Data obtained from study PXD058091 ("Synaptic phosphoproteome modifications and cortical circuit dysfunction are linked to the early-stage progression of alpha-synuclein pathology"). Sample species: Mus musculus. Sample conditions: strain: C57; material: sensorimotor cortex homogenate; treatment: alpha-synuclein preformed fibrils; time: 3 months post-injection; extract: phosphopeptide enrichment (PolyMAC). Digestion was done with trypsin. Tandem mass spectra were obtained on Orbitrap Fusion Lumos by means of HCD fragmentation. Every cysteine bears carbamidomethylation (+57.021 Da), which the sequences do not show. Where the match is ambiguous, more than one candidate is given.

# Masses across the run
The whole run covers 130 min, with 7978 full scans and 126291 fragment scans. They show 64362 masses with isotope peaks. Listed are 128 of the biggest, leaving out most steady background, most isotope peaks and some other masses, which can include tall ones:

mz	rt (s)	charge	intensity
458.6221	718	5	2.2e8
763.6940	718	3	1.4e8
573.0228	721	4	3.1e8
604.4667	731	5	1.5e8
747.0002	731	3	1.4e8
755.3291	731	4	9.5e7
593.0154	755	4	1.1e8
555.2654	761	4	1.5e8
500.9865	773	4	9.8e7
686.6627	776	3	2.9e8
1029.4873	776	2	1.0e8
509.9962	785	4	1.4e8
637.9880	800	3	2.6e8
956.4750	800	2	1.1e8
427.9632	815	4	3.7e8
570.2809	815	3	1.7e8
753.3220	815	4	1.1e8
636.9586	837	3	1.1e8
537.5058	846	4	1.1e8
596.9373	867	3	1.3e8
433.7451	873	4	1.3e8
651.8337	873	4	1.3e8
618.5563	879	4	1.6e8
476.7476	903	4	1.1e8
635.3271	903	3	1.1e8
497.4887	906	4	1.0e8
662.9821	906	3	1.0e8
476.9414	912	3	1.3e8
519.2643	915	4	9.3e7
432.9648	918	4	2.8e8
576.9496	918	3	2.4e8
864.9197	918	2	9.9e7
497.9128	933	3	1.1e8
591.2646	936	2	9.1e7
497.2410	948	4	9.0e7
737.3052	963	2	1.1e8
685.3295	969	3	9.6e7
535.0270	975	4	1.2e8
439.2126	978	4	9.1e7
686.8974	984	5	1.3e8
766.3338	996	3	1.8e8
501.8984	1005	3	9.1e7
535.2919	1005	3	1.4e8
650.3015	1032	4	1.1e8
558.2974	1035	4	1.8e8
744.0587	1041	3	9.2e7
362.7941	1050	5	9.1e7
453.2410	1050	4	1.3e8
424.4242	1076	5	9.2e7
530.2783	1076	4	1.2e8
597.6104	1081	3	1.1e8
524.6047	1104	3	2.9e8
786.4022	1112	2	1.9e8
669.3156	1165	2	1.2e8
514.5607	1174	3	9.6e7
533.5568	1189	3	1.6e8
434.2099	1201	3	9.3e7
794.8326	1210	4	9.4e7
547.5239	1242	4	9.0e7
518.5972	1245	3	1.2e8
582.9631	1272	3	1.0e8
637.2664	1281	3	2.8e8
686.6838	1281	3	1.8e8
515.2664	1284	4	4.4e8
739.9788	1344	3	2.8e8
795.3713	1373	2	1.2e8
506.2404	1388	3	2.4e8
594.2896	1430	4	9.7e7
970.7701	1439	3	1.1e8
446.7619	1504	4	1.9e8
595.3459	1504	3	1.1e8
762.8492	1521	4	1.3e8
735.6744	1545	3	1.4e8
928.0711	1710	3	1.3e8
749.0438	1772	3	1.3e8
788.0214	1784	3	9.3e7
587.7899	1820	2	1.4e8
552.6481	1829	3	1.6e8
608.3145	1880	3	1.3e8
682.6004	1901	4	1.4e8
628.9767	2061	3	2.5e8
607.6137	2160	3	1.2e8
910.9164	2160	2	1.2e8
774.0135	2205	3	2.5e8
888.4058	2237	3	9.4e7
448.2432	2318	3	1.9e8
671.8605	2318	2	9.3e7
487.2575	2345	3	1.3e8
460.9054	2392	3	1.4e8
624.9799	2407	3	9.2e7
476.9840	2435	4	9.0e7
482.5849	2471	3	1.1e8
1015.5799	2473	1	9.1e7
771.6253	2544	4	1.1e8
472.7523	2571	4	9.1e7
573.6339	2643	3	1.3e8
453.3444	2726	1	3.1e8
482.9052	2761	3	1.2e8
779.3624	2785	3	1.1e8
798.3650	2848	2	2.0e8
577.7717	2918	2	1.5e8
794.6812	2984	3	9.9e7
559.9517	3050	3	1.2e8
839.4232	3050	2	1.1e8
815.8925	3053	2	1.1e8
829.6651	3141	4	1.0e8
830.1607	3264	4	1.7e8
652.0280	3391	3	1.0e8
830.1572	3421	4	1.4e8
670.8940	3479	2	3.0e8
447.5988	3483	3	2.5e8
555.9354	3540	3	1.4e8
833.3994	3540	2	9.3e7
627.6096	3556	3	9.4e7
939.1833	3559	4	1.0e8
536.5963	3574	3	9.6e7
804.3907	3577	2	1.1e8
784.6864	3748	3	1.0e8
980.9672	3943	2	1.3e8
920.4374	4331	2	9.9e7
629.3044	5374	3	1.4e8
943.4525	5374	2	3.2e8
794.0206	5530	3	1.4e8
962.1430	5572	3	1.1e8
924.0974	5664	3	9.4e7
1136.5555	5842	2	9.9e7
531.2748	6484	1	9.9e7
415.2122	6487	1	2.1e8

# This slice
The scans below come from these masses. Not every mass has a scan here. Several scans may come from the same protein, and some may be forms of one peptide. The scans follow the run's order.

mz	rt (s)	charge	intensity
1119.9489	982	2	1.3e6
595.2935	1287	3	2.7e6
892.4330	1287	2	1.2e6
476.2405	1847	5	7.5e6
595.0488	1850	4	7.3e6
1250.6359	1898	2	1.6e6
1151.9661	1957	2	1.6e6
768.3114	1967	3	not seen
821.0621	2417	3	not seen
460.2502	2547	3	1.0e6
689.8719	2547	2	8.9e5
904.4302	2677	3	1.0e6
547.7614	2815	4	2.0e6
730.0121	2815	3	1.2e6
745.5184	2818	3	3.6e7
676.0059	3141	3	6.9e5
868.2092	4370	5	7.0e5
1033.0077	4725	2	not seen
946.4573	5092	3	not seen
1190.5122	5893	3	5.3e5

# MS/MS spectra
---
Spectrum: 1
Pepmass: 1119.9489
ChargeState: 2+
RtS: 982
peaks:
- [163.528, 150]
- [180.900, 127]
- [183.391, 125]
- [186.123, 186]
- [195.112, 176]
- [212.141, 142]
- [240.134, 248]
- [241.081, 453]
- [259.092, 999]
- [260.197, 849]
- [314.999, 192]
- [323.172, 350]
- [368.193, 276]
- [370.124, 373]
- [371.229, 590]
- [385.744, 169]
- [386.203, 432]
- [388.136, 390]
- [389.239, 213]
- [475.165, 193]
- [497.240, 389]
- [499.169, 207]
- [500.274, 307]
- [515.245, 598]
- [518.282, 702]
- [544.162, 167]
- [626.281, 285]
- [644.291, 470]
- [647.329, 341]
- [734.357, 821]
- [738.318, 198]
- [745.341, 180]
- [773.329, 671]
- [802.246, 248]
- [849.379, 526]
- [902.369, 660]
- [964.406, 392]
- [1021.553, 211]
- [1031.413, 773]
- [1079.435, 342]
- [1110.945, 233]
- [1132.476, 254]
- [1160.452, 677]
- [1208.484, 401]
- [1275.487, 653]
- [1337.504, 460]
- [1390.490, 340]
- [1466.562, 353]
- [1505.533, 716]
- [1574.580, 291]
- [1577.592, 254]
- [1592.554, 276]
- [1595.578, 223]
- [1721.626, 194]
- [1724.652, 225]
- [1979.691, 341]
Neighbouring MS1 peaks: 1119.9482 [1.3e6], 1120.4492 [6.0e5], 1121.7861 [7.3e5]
Putative peptide: KGAEEEEEEEDDDSEEEIK
Confidence: 99%
From: Dematin (Dmtn, Q9WV69)
Interpreted peaks:
260.197 → y2
389.239 → y3
518.282 → y4
647.329 → y5
734.357 → y6
849.379 → y7
964.406 → y8
1079.435 → y9
1208.484 → y10
1337.504 → y11
1466.562 → y12
1595.578 → y13
1724.652 → y14
186.123 → b2
386.203 → b4
515.245 → b5
644.291 → b6
773.329 → b7
902.369 → b8
1031.413 → b9
1160.452 → b10
1275.487 → b11
1390.490 → b12
1505.533 → b13
1592.554 → b14
1721.626 → b15
1979.691 → b17
371.229 → y3-H2O
500.274 → y4-H2O
1577.592 → y13-H2O
240.134 → b3-NH3
368.193 → b4-H2O
497.240 → b5-H2O
626.281 → b6-H2O
1574.580 → b14-H2O
1110.945 → prec-H2O++
241.081 → internal EE-H2O
259.092 → internal EE
370.124 → internal EEE-H2O
388.136 → internal EEE
475.165 → internal SEEE

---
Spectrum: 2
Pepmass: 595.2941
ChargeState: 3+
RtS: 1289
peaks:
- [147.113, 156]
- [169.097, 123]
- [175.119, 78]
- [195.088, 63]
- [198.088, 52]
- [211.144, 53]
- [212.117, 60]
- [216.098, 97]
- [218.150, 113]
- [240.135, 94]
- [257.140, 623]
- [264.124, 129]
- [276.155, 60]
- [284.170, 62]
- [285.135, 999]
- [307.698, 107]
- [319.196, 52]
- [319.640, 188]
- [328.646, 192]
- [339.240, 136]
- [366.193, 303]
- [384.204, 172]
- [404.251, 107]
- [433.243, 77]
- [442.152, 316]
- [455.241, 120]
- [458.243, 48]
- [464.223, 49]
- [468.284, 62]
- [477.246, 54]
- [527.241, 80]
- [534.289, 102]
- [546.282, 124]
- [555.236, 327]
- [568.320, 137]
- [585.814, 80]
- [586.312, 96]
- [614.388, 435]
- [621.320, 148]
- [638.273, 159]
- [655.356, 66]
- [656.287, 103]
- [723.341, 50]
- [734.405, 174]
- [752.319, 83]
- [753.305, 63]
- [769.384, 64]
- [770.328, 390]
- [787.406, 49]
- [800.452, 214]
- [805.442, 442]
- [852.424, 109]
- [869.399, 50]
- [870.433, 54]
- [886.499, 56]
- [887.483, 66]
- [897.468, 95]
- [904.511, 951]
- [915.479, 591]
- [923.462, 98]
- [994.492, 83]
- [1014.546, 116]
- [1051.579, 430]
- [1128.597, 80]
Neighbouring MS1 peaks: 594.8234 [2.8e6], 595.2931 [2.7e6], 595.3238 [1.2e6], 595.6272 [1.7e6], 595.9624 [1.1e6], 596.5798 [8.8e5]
Putative peptide: HGSCITNVN(deam)GEPLKEK
Confidence: 99%
From: Isoform 2 of Sodium/potassium/calcium exchanger 2 (Slc24a2, Q8BUN9-2) (or a close relative)
Interpreted peaks:
147.113 → y1
276.155 → y2
404.251 → y3
614.388 → y5
307.698 → y5++
800.452 → y7
915.479 → y8
458.243 → y8++
1014.546 → y9
1128.597 → y10
195.088 → b2
442.152 → b4
555.236 → b5
656.287 → b6
328.646 → b6++
770.328 → b7
869.399 → b8
897.468 → y8-H2O
638.273 → b6-H2O
319.640 → b6-H2O++
752.319 → b7-H2O
753.305 → b7-NH3
527.241 → a5
339.240 → internal PLK
468.284 → internal EPLK

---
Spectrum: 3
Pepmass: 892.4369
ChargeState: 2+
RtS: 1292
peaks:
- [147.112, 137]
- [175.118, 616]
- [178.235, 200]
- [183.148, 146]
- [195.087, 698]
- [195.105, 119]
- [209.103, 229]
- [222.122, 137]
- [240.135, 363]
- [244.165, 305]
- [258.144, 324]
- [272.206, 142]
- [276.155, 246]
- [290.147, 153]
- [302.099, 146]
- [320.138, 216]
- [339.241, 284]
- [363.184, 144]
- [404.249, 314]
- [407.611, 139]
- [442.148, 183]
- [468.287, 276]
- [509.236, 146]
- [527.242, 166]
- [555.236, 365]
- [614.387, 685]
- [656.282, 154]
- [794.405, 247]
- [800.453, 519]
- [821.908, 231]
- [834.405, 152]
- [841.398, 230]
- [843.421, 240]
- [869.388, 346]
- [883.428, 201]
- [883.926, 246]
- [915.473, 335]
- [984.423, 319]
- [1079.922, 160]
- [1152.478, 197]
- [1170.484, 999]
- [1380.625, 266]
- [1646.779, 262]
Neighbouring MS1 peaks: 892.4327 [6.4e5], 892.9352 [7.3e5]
The same neutral mass as scan 2, at another charge and at about the same time. Recurring here: that scan's b6, b8, y1, y2, y3, y5, y7 and y8.
Putative peptide: HGSCITNVN(deam)GEPLKEK
Confidence: 99%
From: Isoform 2 of Sodium/potassium/calcium exchanger 2 (Slc24a2, Q8BUN9-2) (or a close relative)
Interpreted peaks:
147.112 → y1
276.155 → y2
404.249 → y3
614.387 → y5
800.453 → y7
915.473 → y8
1646.779 → y15
195.087 → b2
442.148 → b4
555.236 → b5
656.282 → b6
869.388 → b8
984.423 → b9
1170.484 → b11
1380.625 → b13
258.144 → y2-H2O
1152.478 → b11-H2O
527.242 → a5
841.398 → a8
883.428 → prec-H2O++
883.926 → prec-NH3++
302.099 → internal N(deam)GE
339.241 → internal PLK

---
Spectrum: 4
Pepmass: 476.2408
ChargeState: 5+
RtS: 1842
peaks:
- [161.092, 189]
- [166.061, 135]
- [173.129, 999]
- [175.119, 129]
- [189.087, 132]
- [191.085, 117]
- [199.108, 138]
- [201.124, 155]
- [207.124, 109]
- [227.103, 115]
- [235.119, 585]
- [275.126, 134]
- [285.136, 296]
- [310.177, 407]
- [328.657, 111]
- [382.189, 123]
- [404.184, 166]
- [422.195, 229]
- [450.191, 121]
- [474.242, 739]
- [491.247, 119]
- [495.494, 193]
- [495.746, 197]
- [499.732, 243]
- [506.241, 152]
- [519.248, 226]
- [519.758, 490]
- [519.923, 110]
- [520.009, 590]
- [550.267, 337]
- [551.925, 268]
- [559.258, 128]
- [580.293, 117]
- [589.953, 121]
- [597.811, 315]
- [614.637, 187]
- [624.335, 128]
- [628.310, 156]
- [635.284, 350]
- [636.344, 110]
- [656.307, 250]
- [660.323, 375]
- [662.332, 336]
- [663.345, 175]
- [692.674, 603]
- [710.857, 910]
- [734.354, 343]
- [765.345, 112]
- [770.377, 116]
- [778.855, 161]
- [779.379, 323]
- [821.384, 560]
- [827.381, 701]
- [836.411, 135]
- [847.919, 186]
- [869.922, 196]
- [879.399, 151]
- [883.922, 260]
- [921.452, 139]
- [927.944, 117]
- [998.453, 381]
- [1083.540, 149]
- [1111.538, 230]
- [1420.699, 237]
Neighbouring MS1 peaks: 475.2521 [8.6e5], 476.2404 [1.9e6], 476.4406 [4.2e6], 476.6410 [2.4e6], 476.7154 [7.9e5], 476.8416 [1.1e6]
Putative peptide: TSLPHFHHPETTRPDSNIYK
Confidence: 99%
From: Dematin (Dmtn, Q9WV69)
Interpreted peaks:
310.177 → y2
624.335 → y5
836.411 → y7
597.811 → y10++
662.332 → y11++
1420.699 → y12
710.857 → y12++
474.242 → y12+++
519.923 → y13+++
847.919 → y14++
921.452 → y15++
614.637 → y15+++
660.323 → y16+++
692.674 → y17+++
189.087 → b2
770.377 → y13-H2O++
161.092 → a2
382.189 → internal PHF
422.195 → internal HFH
519.248 → internal PHFH
559.258 → internal HFHH
656.307 → internal PHFHH

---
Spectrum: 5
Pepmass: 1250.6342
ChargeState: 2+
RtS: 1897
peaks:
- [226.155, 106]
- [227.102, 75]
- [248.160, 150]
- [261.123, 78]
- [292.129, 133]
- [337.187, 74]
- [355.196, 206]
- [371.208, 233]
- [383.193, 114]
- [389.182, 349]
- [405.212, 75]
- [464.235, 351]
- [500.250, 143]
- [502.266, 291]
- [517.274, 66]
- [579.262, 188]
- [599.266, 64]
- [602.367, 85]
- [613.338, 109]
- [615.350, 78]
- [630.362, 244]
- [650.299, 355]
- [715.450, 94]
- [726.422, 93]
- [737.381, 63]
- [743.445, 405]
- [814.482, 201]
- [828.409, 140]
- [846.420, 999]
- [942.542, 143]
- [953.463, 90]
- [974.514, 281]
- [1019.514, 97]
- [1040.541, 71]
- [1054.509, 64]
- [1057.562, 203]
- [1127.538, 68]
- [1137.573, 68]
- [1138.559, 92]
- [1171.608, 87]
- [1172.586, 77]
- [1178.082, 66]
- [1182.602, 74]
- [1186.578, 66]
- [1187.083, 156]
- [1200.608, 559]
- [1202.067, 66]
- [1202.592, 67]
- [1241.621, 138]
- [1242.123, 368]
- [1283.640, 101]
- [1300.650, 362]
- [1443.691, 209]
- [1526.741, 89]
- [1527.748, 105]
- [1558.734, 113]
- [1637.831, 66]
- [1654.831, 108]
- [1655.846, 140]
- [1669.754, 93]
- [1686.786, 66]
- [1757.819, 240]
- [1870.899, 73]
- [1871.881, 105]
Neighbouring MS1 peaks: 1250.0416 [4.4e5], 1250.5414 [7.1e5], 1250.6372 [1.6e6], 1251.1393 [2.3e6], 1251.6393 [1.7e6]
Putative peptide: KPYQLIAQDNEPEKPVADSETK
Confidence: 99%
From: Excitatory amino acid transporter 1 (Slc1a3, P56564)
Interpreted peaks:
248.160 → y2
464.235 → y4
579.262 → y5
650.299 → y6
846.420 → y8
974.514 → y9
1200.608 → y11
1443.691 → y13
1558.734 → y14
1686.786 → y15
1757.819 → y16
1870.899 → y17
1186.578 → y21++
226.155 → b2
517.274 → b4
630.362 → b5
743.445 → b6
814.482 → b7
942.542 → b8
1057.562 → b9
1171.608 → b10
1300.650 → b11
1526.741 → b13
1654.831 → b14
828.409 → y8-H2O
1182.602 → y11-H2O
1669.754 → y15-NH3
1178.082 → y21-NH3++
371.208 → b3-H2O
500.250 → b4-NH3
613.338 → b5-NH3
726.422 → b6-NH3
1040.541 → b9-NH3
1637.831 → b14-NH3
602.367 → a5
715.450 → a6
1241.621 → prec-H2O++
1242.123 → prec-NH3++
227.102 → internal EP
261.123 → internal PY
292.129 → internal YQ
337.187 → internal PEK-H2O
355.196 → internal PEK
383.193 → internal PVAD
389.182 → internal PYQ
405.212 → internal YQL
502.266 → internal PYQL
599.266 → internal PVADSE
615.350 → internal PYQLI
1187.083 → y21++ isotope
1527.748 → b13 isotope
1655.846 → b14 isotope

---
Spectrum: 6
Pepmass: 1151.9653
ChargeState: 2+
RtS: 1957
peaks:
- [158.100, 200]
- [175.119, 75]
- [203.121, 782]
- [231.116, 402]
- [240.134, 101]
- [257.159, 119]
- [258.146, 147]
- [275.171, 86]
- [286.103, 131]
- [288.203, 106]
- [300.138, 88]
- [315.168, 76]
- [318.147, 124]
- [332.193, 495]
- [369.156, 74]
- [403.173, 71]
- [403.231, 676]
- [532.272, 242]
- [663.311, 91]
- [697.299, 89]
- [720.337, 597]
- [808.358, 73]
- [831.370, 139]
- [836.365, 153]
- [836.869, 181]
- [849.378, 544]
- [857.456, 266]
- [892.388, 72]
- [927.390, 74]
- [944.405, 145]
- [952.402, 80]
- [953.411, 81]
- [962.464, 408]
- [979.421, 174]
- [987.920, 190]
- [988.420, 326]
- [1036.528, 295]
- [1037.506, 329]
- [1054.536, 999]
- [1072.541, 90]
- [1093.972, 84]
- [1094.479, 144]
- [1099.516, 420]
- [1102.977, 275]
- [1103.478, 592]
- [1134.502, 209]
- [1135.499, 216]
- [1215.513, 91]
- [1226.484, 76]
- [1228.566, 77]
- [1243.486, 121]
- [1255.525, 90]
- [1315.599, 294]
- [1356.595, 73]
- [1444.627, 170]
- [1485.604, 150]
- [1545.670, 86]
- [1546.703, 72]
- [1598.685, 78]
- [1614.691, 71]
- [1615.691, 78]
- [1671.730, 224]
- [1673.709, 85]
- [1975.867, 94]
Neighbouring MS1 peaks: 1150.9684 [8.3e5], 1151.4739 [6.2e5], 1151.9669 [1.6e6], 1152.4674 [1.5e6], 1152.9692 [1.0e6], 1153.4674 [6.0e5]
Putative peptide: MVSSEGS(ph)TESEHLEGMEAGQK
Confidence: 80%
Runners-up: MVSSEGST(ph)ESEHLEGMEAGQK, 10%; MVSS(ph)EGSTESEHLEGMEAGQK, 5%
The site of the modification is ambiguous.
From: Liprin-alpha-2 (Ppfia2, Q8BSS9)
Interpreted peaks (first sequence):
275.171 → y2
332.193 → y3
403.231 → y4
532.272 → y5
663.311 → y6
720.337 → y7
849.378 → y8
962.464 → y9
1099.516 → y10
1228.566 → y11
1315.599 → y12
1444.627 → y13
1545.670 → y14
231.116 → b2
318.147 → b3
257.159 → y2-H2O
258.146 → y2-NH3
315.168 → y3-NH3
831.370 → y8-H2O
1614.691 → y15-H3PO4
1671.730 → y16-H3PO4
836.365 → y16-H3PO4++
944.405 → y18-H3PO4++
987.920 → y19-H3PO4++
300.138 → b3-H2O
1243.486 → b12-H3PO4
1356.595 → b13-H3PO4
1485.604 → b14-H3PO4
203.121 → a2
1102.977 → prec-H3PO4++
836.869 → y16-H3PO4++ isotope
988.420 → y19-H3PO4++ isotope
1103.478 → prec-H3PO4++ isotope
1615.691 → y15-H3PO4 isotope

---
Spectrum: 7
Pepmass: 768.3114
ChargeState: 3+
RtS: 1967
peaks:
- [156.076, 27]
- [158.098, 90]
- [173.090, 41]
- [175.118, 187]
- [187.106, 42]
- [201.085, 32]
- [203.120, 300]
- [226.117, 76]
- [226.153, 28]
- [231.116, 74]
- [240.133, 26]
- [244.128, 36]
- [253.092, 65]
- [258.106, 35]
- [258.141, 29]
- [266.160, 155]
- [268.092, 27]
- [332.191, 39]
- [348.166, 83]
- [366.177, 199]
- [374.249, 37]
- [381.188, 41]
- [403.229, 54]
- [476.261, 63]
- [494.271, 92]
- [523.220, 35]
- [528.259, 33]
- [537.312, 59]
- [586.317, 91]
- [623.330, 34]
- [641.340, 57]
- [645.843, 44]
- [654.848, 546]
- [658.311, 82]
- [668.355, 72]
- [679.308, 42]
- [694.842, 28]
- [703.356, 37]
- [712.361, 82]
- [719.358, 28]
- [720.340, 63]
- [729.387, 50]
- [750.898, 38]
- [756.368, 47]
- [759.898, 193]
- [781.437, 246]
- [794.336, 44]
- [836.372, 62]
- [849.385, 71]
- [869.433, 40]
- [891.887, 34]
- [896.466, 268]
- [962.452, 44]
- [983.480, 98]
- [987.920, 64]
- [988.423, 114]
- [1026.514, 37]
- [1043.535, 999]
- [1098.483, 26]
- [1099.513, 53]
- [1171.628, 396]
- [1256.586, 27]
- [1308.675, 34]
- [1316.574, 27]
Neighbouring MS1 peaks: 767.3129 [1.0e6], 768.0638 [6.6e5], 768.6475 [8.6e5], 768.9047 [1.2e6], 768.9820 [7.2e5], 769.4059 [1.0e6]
Putative peptide: MVSSEGS(ph)TESEHLEGMEAGQK
Confidence: 35%
Runners-up: MVSSEGST(ph)ESEHLEGMEAGQK, 20%; MVSSEGSTES(ph)EHLEGMEAGQK, 15%; MVSS(ph)EGSTESEHLEGMEAGQK, 10%
The site of the modification is ambiguous.
From: Liprin-alpha-2 (Ppfia2, Q8BSS9), if the peptide is right
Interpreted peaks (first sequence):
332.191 → y3
403.229 → y4
720.340 → y7
849.385 → y8
962.452 → y9
1099.513 → y10
658.311 → y12++
231.116 → b2
258.141 → y2-NH3
836.372 → y16-H3PO4++
987.920 → y19-H3PO4++
203.120 → a2
988.423 → y19-H3PO4++ isotope
Another precursor seems to contribute: LDHKFDLMYAKR (2+, m/z 768.90): y1 175.118, b3 366.177, y3 374.249, b4 494.271, y4 537.312, b5 641.340, y5 668.355, b6 756.368, y6 781.437, y7 896.466, y8 1043.535, y9 1171.628

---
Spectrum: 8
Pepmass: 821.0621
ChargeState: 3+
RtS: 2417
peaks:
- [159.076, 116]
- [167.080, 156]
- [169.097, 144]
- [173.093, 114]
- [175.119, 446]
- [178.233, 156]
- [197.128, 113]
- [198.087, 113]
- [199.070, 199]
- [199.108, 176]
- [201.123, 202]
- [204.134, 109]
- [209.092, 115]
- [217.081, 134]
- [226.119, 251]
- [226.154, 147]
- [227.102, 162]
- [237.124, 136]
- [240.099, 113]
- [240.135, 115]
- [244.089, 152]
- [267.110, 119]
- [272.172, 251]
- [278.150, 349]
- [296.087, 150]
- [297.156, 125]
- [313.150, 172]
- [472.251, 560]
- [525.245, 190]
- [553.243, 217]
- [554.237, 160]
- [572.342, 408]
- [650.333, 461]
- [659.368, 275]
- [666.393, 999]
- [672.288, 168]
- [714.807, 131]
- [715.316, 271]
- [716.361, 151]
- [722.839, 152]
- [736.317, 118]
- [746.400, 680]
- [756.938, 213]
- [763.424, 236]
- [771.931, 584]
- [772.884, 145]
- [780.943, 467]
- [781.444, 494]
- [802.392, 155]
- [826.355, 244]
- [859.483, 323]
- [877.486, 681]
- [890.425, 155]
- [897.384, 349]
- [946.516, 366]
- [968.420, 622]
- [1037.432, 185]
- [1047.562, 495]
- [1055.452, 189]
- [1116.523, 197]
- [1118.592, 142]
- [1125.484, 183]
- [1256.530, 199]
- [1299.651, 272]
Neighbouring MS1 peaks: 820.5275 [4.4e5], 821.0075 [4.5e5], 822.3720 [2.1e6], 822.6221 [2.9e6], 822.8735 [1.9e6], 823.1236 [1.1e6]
Putative peptide: DSVNHLCAASSNSATSISSPSQLK
Confidence: 99%
From: Zinc finger FYVE domain-containing protein (Zfyve9, A2A8R0)
Interpreted peaks:
572.342 → y5
659.368 → y6
746.400 → y7
859.483 → y8
946.516 → y9
1047.562 → y10
1118.592 → y11
826.355 → b7
897.384 → b8
968.420 → b9
1055.452 → b10
1256.530 → b12
672.288 → b13++
1037.432 → b10-H2O
313.150 → internal PSQ

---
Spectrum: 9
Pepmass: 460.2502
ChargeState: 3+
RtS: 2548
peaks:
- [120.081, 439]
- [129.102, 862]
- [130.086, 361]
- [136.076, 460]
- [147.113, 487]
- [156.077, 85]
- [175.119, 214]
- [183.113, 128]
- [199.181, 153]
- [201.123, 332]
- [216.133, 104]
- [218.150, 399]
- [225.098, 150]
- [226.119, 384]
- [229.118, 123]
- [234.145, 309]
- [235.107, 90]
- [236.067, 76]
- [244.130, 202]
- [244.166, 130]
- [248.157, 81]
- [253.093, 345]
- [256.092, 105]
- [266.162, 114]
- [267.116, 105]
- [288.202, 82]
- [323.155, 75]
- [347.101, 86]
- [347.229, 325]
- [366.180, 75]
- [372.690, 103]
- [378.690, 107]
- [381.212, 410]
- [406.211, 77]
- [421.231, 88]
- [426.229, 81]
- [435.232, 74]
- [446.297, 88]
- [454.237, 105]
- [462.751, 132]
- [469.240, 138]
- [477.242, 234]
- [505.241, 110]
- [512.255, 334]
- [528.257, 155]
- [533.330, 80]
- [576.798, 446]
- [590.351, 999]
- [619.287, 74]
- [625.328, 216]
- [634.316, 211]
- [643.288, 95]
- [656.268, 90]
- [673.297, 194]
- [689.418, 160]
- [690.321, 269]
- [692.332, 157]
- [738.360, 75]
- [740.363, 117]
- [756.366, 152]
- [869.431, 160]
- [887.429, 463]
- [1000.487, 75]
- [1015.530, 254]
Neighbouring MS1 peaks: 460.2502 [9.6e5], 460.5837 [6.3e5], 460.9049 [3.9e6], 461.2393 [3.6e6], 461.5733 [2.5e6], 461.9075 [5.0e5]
Putative peptide: DKNFNAVGSVLSK
Confidence: 99%
From: Vacuolar protein sorting-associated protein 33A (Vps33a, Q9D2N9)
Interpreted peaks:
147.113 → y1
234.145 → y2
347.229 → y3
446.297 → y4
533.330 → y5
590.351 → y6
689.418 → y7
244.130 → b2
505.241 → b4
619.287 → b5
690.321 → b6
129.102 → y1-H2O
130.086 → y1-NH3
226.119 → b2-H2O
673.297 → b6-NH3
216.133 → a2
120.081 → F immonium
Another precursor seems to contribute: LDHKFDLMYAK (3+, m/z 460.90): y2 218.150, b2 229.118, b3 366.180, y3 381.212, y4 512.255, y6 740.363, b6 756.366, y7 887.429, b8 1000.487, y8 1015.530

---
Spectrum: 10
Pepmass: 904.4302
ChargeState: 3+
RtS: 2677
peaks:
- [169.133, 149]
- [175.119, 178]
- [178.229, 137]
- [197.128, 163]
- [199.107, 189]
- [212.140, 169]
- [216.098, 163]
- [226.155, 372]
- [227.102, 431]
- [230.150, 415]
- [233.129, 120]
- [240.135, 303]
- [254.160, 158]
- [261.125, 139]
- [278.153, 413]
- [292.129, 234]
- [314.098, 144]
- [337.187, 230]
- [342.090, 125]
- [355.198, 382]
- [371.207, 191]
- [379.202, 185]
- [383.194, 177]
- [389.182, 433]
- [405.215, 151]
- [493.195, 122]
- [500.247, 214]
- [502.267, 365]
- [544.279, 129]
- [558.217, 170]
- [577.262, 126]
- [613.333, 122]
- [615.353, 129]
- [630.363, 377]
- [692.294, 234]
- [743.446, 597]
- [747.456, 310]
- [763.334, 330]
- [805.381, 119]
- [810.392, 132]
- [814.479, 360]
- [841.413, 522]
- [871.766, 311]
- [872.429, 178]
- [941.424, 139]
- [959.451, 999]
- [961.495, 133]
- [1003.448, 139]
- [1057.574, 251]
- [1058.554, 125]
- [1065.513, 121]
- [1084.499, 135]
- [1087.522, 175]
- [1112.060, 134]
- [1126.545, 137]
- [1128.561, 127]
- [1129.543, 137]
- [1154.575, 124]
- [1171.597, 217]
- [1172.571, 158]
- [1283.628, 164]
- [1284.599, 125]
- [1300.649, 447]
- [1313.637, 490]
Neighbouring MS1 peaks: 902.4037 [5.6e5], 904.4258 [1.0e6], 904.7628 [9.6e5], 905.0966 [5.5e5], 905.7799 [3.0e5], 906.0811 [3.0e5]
Compared with scan 5, the neutral mass is about 211.01 Da heavier. The peaks in common include scan 5's b2, b5, b6, b7, b9, b10 and b11.
Putative peptide: KPYQLIAQDNEPEKPVADS(ph)ETKM
Confidence: 98%
From: Excitatory amino acid transporter 1 (Slc1a3, P56564)
Interpreted peaks:
278.153 → y2
379.202 → y3
226.155 → b2
630.363 → b5
743.446 → b6
814.479 → b7
1057.574 → b9
1171.597 → b10
1300.649 → b11
961.495 → b17++
261.125 → y2-NH3
577.262 → y5-H3PO4
692.294 → y6-H3PO4
763.334 → y7-H3PO4
959.451 → y9-H3PO4
544.279 → y10-H3PO4++
1313.637 → y12-H3PO4
371.207 → b3-H2O
500.247 → b4-NH3
613.333 → b5-NH3
1154.575 → b10-NH3
1283.628 → b11-NH3
871.766 → prec-H3PO4+++
169.133 → internal PV-CO
197.128 → internal PV
199.107 → internal EP-CO
212.140 → internal TK-H2O
227.102 → internal EP
230.150 → internal TK
292.129 → internal YQ
337.187 → internal PEK-H2O
355.198 → internal PEK
383.194 → internal PVAD
389.182 → internal PYQ
405.215 → internal YQL
502.267 → internal PYQL
615.353 → internal PYQLI

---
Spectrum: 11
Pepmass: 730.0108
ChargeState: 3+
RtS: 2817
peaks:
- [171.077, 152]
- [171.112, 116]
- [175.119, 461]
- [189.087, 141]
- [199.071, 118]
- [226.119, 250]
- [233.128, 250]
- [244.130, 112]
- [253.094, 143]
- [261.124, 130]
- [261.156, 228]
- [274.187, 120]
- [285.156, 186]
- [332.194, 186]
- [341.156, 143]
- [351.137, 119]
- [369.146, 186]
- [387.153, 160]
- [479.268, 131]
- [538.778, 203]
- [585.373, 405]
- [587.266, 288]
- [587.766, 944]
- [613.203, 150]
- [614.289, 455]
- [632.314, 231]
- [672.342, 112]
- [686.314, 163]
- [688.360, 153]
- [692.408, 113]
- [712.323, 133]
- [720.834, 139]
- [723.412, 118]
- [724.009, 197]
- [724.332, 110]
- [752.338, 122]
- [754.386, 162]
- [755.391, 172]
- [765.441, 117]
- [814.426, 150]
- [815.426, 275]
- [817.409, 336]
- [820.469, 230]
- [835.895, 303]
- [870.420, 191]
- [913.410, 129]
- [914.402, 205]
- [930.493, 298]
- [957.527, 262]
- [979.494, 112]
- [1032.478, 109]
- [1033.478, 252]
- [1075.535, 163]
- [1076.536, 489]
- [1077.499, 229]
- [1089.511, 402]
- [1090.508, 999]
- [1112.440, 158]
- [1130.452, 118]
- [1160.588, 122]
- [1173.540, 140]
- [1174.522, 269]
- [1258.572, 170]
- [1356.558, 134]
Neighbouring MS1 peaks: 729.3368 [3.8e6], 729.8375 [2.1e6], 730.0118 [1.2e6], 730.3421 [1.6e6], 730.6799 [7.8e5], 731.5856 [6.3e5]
Putative peptide: ESTSIHDMNDKLENELANK
Confidence: 90%
From: Liprin-alpha-2 (Ppfia2, Q8BSS9)
Interpreted peaks:
261.156 → y2
332.194 → y3
688.360 → y6
817.409 → y7
930.493 → y8
835.895 → y14++
1130.452 → b10
686.314 → b12++
244.130 → y2-NH3
199.071 → b2-H2O
387.153 → b4-H2O
1112.440 → b10-H2O
189.087 → a2
724.009 → prec-H2O+++
724.332 → prec-NH3+++

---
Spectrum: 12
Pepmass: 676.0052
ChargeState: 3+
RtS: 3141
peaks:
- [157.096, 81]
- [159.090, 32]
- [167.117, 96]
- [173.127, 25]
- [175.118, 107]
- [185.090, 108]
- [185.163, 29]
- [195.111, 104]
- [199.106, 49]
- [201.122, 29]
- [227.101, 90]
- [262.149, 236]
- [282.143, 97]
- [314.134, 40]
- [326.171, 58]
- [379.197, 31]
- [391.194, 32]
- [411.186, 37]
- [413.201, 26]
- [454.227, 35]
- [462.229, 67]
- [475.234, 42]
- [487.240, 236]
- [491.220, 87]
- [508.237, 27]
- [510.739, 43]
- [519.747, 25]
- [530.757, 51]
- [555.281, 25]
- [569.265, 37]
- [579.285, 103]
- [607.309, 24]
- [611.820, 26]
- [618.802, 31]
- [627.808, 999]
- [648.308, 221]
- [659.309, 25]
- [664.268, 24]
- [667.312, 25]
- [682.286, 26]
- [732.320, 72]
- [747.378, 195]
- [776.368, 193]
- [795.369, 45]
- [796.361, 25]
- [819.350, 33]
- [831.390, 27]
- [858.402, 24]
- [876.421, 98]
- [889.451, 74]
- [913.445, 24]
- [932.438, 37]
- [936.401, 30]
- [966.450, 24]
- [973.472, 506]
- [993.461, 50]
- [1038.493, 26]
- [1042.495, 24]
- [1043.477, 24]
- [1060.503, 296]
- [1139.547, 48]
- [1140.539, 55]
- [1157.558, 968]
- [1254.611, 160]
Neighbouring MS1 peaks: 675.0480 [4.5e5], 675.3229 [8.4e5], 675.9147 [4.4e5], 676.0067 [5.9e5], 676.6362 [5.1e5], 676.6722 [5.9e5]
Putative peptide: EASQHEIKDVLVWSNDR
Confidence: 90%
From: Liprin-alpha-2 (Ppfia2, Q8BSS9)
Interpreted peaks:
175.118 → y1
491.220 → y4
776.368 → y6
889.451 → y7
682.286 → b6
795.369 → b7
462.229 → b8++
1038.493 → b9
519.747 → b9++
607.309 → y10-H2O++
664.268 → b6-H2O
510.739 → b9-H2O++
159.090 → W immonium

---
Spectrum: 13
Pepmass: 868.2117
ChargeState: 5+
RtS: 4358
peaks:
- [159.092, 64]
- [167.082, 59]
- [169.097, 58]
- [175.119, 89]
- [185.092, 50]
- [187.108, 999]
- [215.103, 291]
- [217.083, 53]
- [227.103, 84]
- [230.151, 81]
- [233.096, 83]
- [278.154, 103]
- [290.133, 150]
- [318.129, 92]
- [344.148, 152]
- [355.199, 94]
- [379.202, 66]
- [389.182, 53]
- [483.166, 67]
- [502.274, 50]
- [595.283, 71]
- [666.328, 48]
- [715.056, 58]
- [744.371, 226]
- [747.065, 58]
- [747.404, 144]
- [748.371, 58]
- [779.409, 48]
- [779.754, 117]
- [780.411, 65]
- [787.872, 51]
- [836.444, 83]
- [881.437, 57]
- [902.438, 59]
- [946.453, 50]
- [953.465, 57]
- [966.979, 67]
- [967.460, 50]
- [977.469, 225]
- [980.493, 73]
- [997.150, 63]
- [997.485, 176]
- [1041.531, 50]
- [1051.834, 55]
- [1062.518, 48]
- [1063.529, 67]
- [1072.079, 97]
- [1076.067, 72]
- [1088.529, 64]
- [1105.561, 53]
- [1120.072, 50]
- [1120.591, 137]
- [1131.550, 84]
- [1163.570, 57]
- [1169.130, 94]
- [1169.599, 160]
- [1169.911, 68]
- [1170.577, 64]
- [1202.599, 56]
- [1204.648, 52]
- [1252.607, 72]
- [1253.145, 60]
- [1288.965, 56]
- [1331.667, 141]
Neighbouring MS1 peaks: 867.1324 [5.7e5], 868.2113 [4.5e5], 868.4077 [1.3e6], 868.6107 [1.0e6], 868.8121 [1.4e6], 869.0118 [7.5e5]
Putative peptide: DVEMGNSVIEENEMKKPYQLIAQDN(deam)EPEKPVADSETKM
Confidence: 25%
Runners-up: DVEMGNSVIEENEMKKPYQLIAQDNEPEKPVADSETKM picked at isotope +1, 15%; DVEMGN(deam)SVIEENEMKKPYQLIAQDNEPEKPVADSETKM, 10%; DVEMGNSVIEENEMKKPYQLIAQ(deam)DNEPEKPVADSETKM, 10%
From: Excitatory amino acid transporter 1 (Slc1a3, P56564), if the peptide is right
Interpreted peaks (first sequence):
278.154 → y2
379.202 → y3
595.283 → y5
977.469 → y9
1105.561 → y10
1331.667 → y12
666.328 → y12++
1252.607 → y22++
1088.529 → y28+++
1131.550 → y29+++
215.103 → b2
344.148 → b3
187.108 → a2
318.129 → internal SET
355.199 → internal PEK
389.182 → internal PYQ
502.274 → internal PYQL

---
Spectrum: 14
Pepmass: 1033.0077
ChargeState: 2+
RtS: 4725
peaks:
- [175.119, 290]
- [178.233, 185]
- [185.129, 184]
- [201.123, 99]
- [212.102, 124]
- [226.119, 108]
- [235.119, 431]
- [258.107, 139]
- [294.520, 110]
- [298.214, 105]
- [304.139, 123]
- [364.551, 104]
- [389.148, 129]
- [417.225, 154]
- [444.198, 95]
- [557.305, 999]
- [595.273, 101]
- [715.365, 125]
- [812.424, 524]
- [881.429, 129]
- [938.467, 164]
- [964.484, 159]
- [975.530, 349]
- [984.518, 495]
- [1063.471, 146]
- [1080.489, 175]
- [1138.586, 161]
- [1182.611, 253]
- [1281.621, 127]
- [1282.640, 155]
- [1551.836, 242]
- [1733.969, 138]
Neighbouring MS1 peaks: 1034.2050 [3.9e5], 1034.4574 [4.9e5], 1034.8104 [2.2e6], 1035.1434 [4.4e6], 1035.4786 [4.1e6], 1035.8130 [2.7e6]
Putative peptide: LAIQEMVSLTS(ph)PSAPPTSR
Confidence: 70%
Runners-up: LAIQEMVSLT(ph)SPSAPPTSR, 15%; LAIQEMVS(ph)LTSPSAPPTSR, 5%
The site of the modification is ambiguous.
From: Liprin-alpha-2 (Ppfia2, Q8BSS9)
Interpreted peaks (first sequence):
175.119 → y1
557.305 → y5
715.365 → y7
812.424 → y8
1080.489 → y10
185.129 → b2
298.214 → b3
1182.611 → y12-H3PO4
389.148 → internal QEM

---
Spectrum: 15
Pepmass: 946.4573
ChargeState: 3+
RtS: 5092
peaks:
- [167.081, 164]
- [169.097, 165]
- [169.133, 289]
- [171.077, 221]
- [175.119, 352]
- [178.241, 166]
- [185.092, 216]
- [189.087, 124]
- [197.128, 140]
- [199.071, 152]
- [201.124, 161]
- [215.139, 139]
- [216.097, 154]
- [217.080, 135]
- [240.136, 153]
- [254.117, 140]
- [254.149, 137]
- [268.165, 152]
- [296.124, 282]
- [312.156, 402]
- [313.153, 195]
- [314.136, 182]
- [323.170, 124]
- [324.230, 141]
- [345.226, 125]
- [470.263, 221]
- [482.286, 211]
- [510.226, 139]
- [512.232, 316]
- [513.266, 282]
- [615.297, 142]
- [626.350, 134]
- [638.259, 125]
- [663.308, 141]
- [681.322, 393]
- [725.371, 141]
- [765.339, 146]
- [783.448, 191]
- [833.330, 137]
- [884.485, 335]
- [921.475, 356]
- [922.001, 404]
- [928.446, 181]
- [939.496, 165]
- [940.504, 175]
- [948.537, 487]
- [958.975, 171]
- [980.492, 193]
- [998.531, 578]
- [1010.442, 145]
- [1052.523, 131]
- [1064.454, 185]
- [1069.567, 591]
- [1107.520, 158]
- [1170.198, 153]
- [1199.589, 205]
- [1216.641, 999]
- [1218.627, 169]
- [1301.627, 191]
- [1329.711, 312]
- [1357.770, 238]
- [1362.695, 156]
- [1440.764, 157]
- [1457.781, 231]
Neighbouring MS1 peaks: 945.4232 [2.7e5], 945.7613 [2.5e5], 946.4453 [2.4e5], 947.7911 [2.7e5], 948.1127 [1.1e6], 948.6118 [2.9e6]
Putative peptide: ESPSEGSLQPS(ph)SIQIFANTSTLHGIR picked at isotope +1
Confidence: 30%
Runners-up: ESPSEGS(ph)LQPSSIQIFANTSTLHGIR picked at isotope +1, 25%; ESPS(ph)EGSLQPSSIQIFANTSTLHGIR picked at isotope +1, 10%; ES(ph)PSEGSLQPSSIQIFANTSTLHGIR picked at isotope +1, 10%
The site of the modification is ambiguous.
From: Acid-sensing ion channel 2 (Asic2, Q925H0), if the peptide is right
Interpreted peaks (first sequence):
175.119 → y1
345.226 → y3
482.286 → y4
783.448 → y7
884.485 → y8
998.531 → y9
1069.567 → y10
1216.641 → y11
1329.711 → y12
1457.781 → y13
217.080 → b2
314.136 → b3
1440.764 → y13-NH3
1301.627 → y24-H2O++
199.071 → b2-H2O
296.124 → b3-H2O
189.087 → a2

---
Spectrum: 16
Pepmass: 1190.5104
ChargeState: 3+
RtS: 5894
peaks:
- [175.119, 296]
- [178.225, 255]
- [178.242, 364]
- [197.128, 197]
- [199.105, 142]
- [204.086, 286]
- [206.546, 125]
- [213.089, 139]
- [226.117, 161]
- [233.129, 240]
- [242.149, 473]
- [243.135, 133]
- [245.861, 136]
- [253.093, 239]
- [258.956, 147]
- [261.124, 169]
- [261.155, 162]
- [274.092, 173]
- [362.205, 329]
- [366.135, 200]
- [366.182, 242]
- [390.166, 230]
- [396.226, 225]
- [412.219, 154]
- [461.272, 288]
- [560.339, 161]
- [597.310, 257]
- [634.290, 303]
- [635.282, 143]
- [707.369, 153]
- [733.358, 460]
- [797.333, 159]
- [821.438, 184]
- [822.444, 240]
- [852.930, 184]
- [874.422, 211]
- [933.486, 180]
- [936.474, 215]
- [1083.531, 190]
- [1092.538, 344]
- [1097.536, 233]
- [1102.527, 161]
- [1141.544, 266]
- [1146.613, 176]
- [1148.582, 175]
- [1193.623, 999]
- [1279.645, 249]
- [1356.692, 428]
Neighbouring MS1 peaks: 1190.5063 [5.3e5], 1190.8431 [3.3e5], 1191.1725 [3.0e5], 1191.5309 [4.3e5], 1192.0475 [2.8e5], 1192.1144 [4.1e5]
Putative peptide: LQSTEFS(ph)PS(ph)GSEAGS(ph)PGLQIYPYEMLVVTNK
Confidence: 15%
Runners-up: LQSTEFS(ph)PSGS(ph)EAGS(ph)PGLQIYPYEMLVVTNK, 15%; LQS(ph)TEFS(ph)PSGSEAGS(ph)PGLQIYPYEMLVVTNK, 10%; LQST(ph)EFS(ph)PSGSEAGS(ph)PGLQIYPYEMLVVTNK, 5%
The site of the modification is ambiguous.
From: a variant or close relative of Dematin (Dmtn, Q9WV69), if the peptide is right
Interpreted peaks (first sequence):
261.155 → y2
362.205 → y3
461.272 → y4
560.339 → y5
1193.623 → y10
597.310 → y10++
1356.692 → y11
242.149 → b2
412.219 → b4-H2O
390.166 → internal PYE
396.226 → internal PGLQ
634.290 → internal PYEML
733.358 → internal PYEMLV

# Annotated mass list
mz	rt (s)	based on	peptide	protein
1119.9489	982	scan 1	KGAEEEEEEEDDDSEEEIK	Dmtn
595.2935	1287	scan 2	HGSCITNVN(deam)GEPLKEK	Slc24a2 (or a close relative)
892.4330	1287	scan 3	HGSCITNVN(deam)GEPLKEK	Slc24a2 (or a close relative)
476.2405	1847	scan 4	TSLPHFHHPETTRPDSNIYK	Dmtn
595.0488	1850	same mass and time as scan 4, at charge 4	TSLPHFHHPETTRPDSNIYK	Dmtn
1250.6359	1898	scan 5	KPYQLIAQDNEPEKPVADSETK	Slc1a3
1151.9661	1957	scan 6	MVSSEGS(ph)TESEHLEGMEAGQK (site uncertain)	Ppfia2
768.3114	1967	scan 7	MVSSEGS(ph)TESEHLEGMEAGQK (only a guess)	Ppfia2, if the peptide is right
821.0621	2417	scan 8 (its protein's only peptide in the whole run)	DSVNHLCAASSNSATSISSPSQLK	Zfyve9 (rests on one peptide)
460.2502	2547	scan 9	DKNFNAVGSVLSK	Vps33a
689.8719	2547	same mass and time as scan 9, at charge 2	DKNFNAVGSVLSK	Vps33a
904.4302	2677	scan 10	KPYQLIAQDNEPEKPVADS(ph)ETKM	Slc1a3
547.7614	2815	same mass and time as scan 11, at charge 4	ESTSIHDMNDKLENELANK	Ppfia2
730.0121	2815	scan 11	ESTSIHDMNDKLENELANK	Ppfia2
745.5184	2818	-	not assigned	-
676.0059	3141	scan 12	EASQHEIKDVLVWSNDR	Ppfia2
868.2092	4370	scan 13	DVEMGNSVIEENEMKKPYQLIAQDN(deam)EPEKPVADSETKM (only a guess)	Slc1a3, if the peptide is right
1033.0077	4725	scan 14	LAIQEMVSLTS(ph)PSAPPTSR (site uncertain)	Ppfia2
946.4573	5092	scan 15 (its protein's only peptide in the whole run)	ESPSEGSLQPS(ph)SIQIFANTSTLHGIR picked at isotope +1 (only a guess)	Asic2, if the peptide is right (rests on one peptide)
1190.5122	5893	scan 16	LQSTEFS(ph)PS(ph)GSEAGS(ph)PGLQIYPYEMLVVTNK (only a guess)	a variant or close relative of Dmtn, if the peptide is right

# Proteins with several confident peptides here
- Scans 1 and 4: 2 peptides of Dematin (Dmtn, Q9WV69). These scans cover residues 123-142 and 213-231 of its 405 residues. Scan 16 may belong here too.
- Scans 5 and 10: 2 peptides of Excitatory amino acid transporter 1 (Slc1a3, P56564). These scans cover residues 521-543 of its 543 residues. Scan 13 may belong here too.
- Scans 6, 11, 12 and 14: 4 peptides of Liprin-alpha-2 (Ppfia2, Q8BSS9). These scans cover residues 230-250, 353-371, 956-974 and 1096-1112 of its 1257 residues. Scan 7 may belong here too.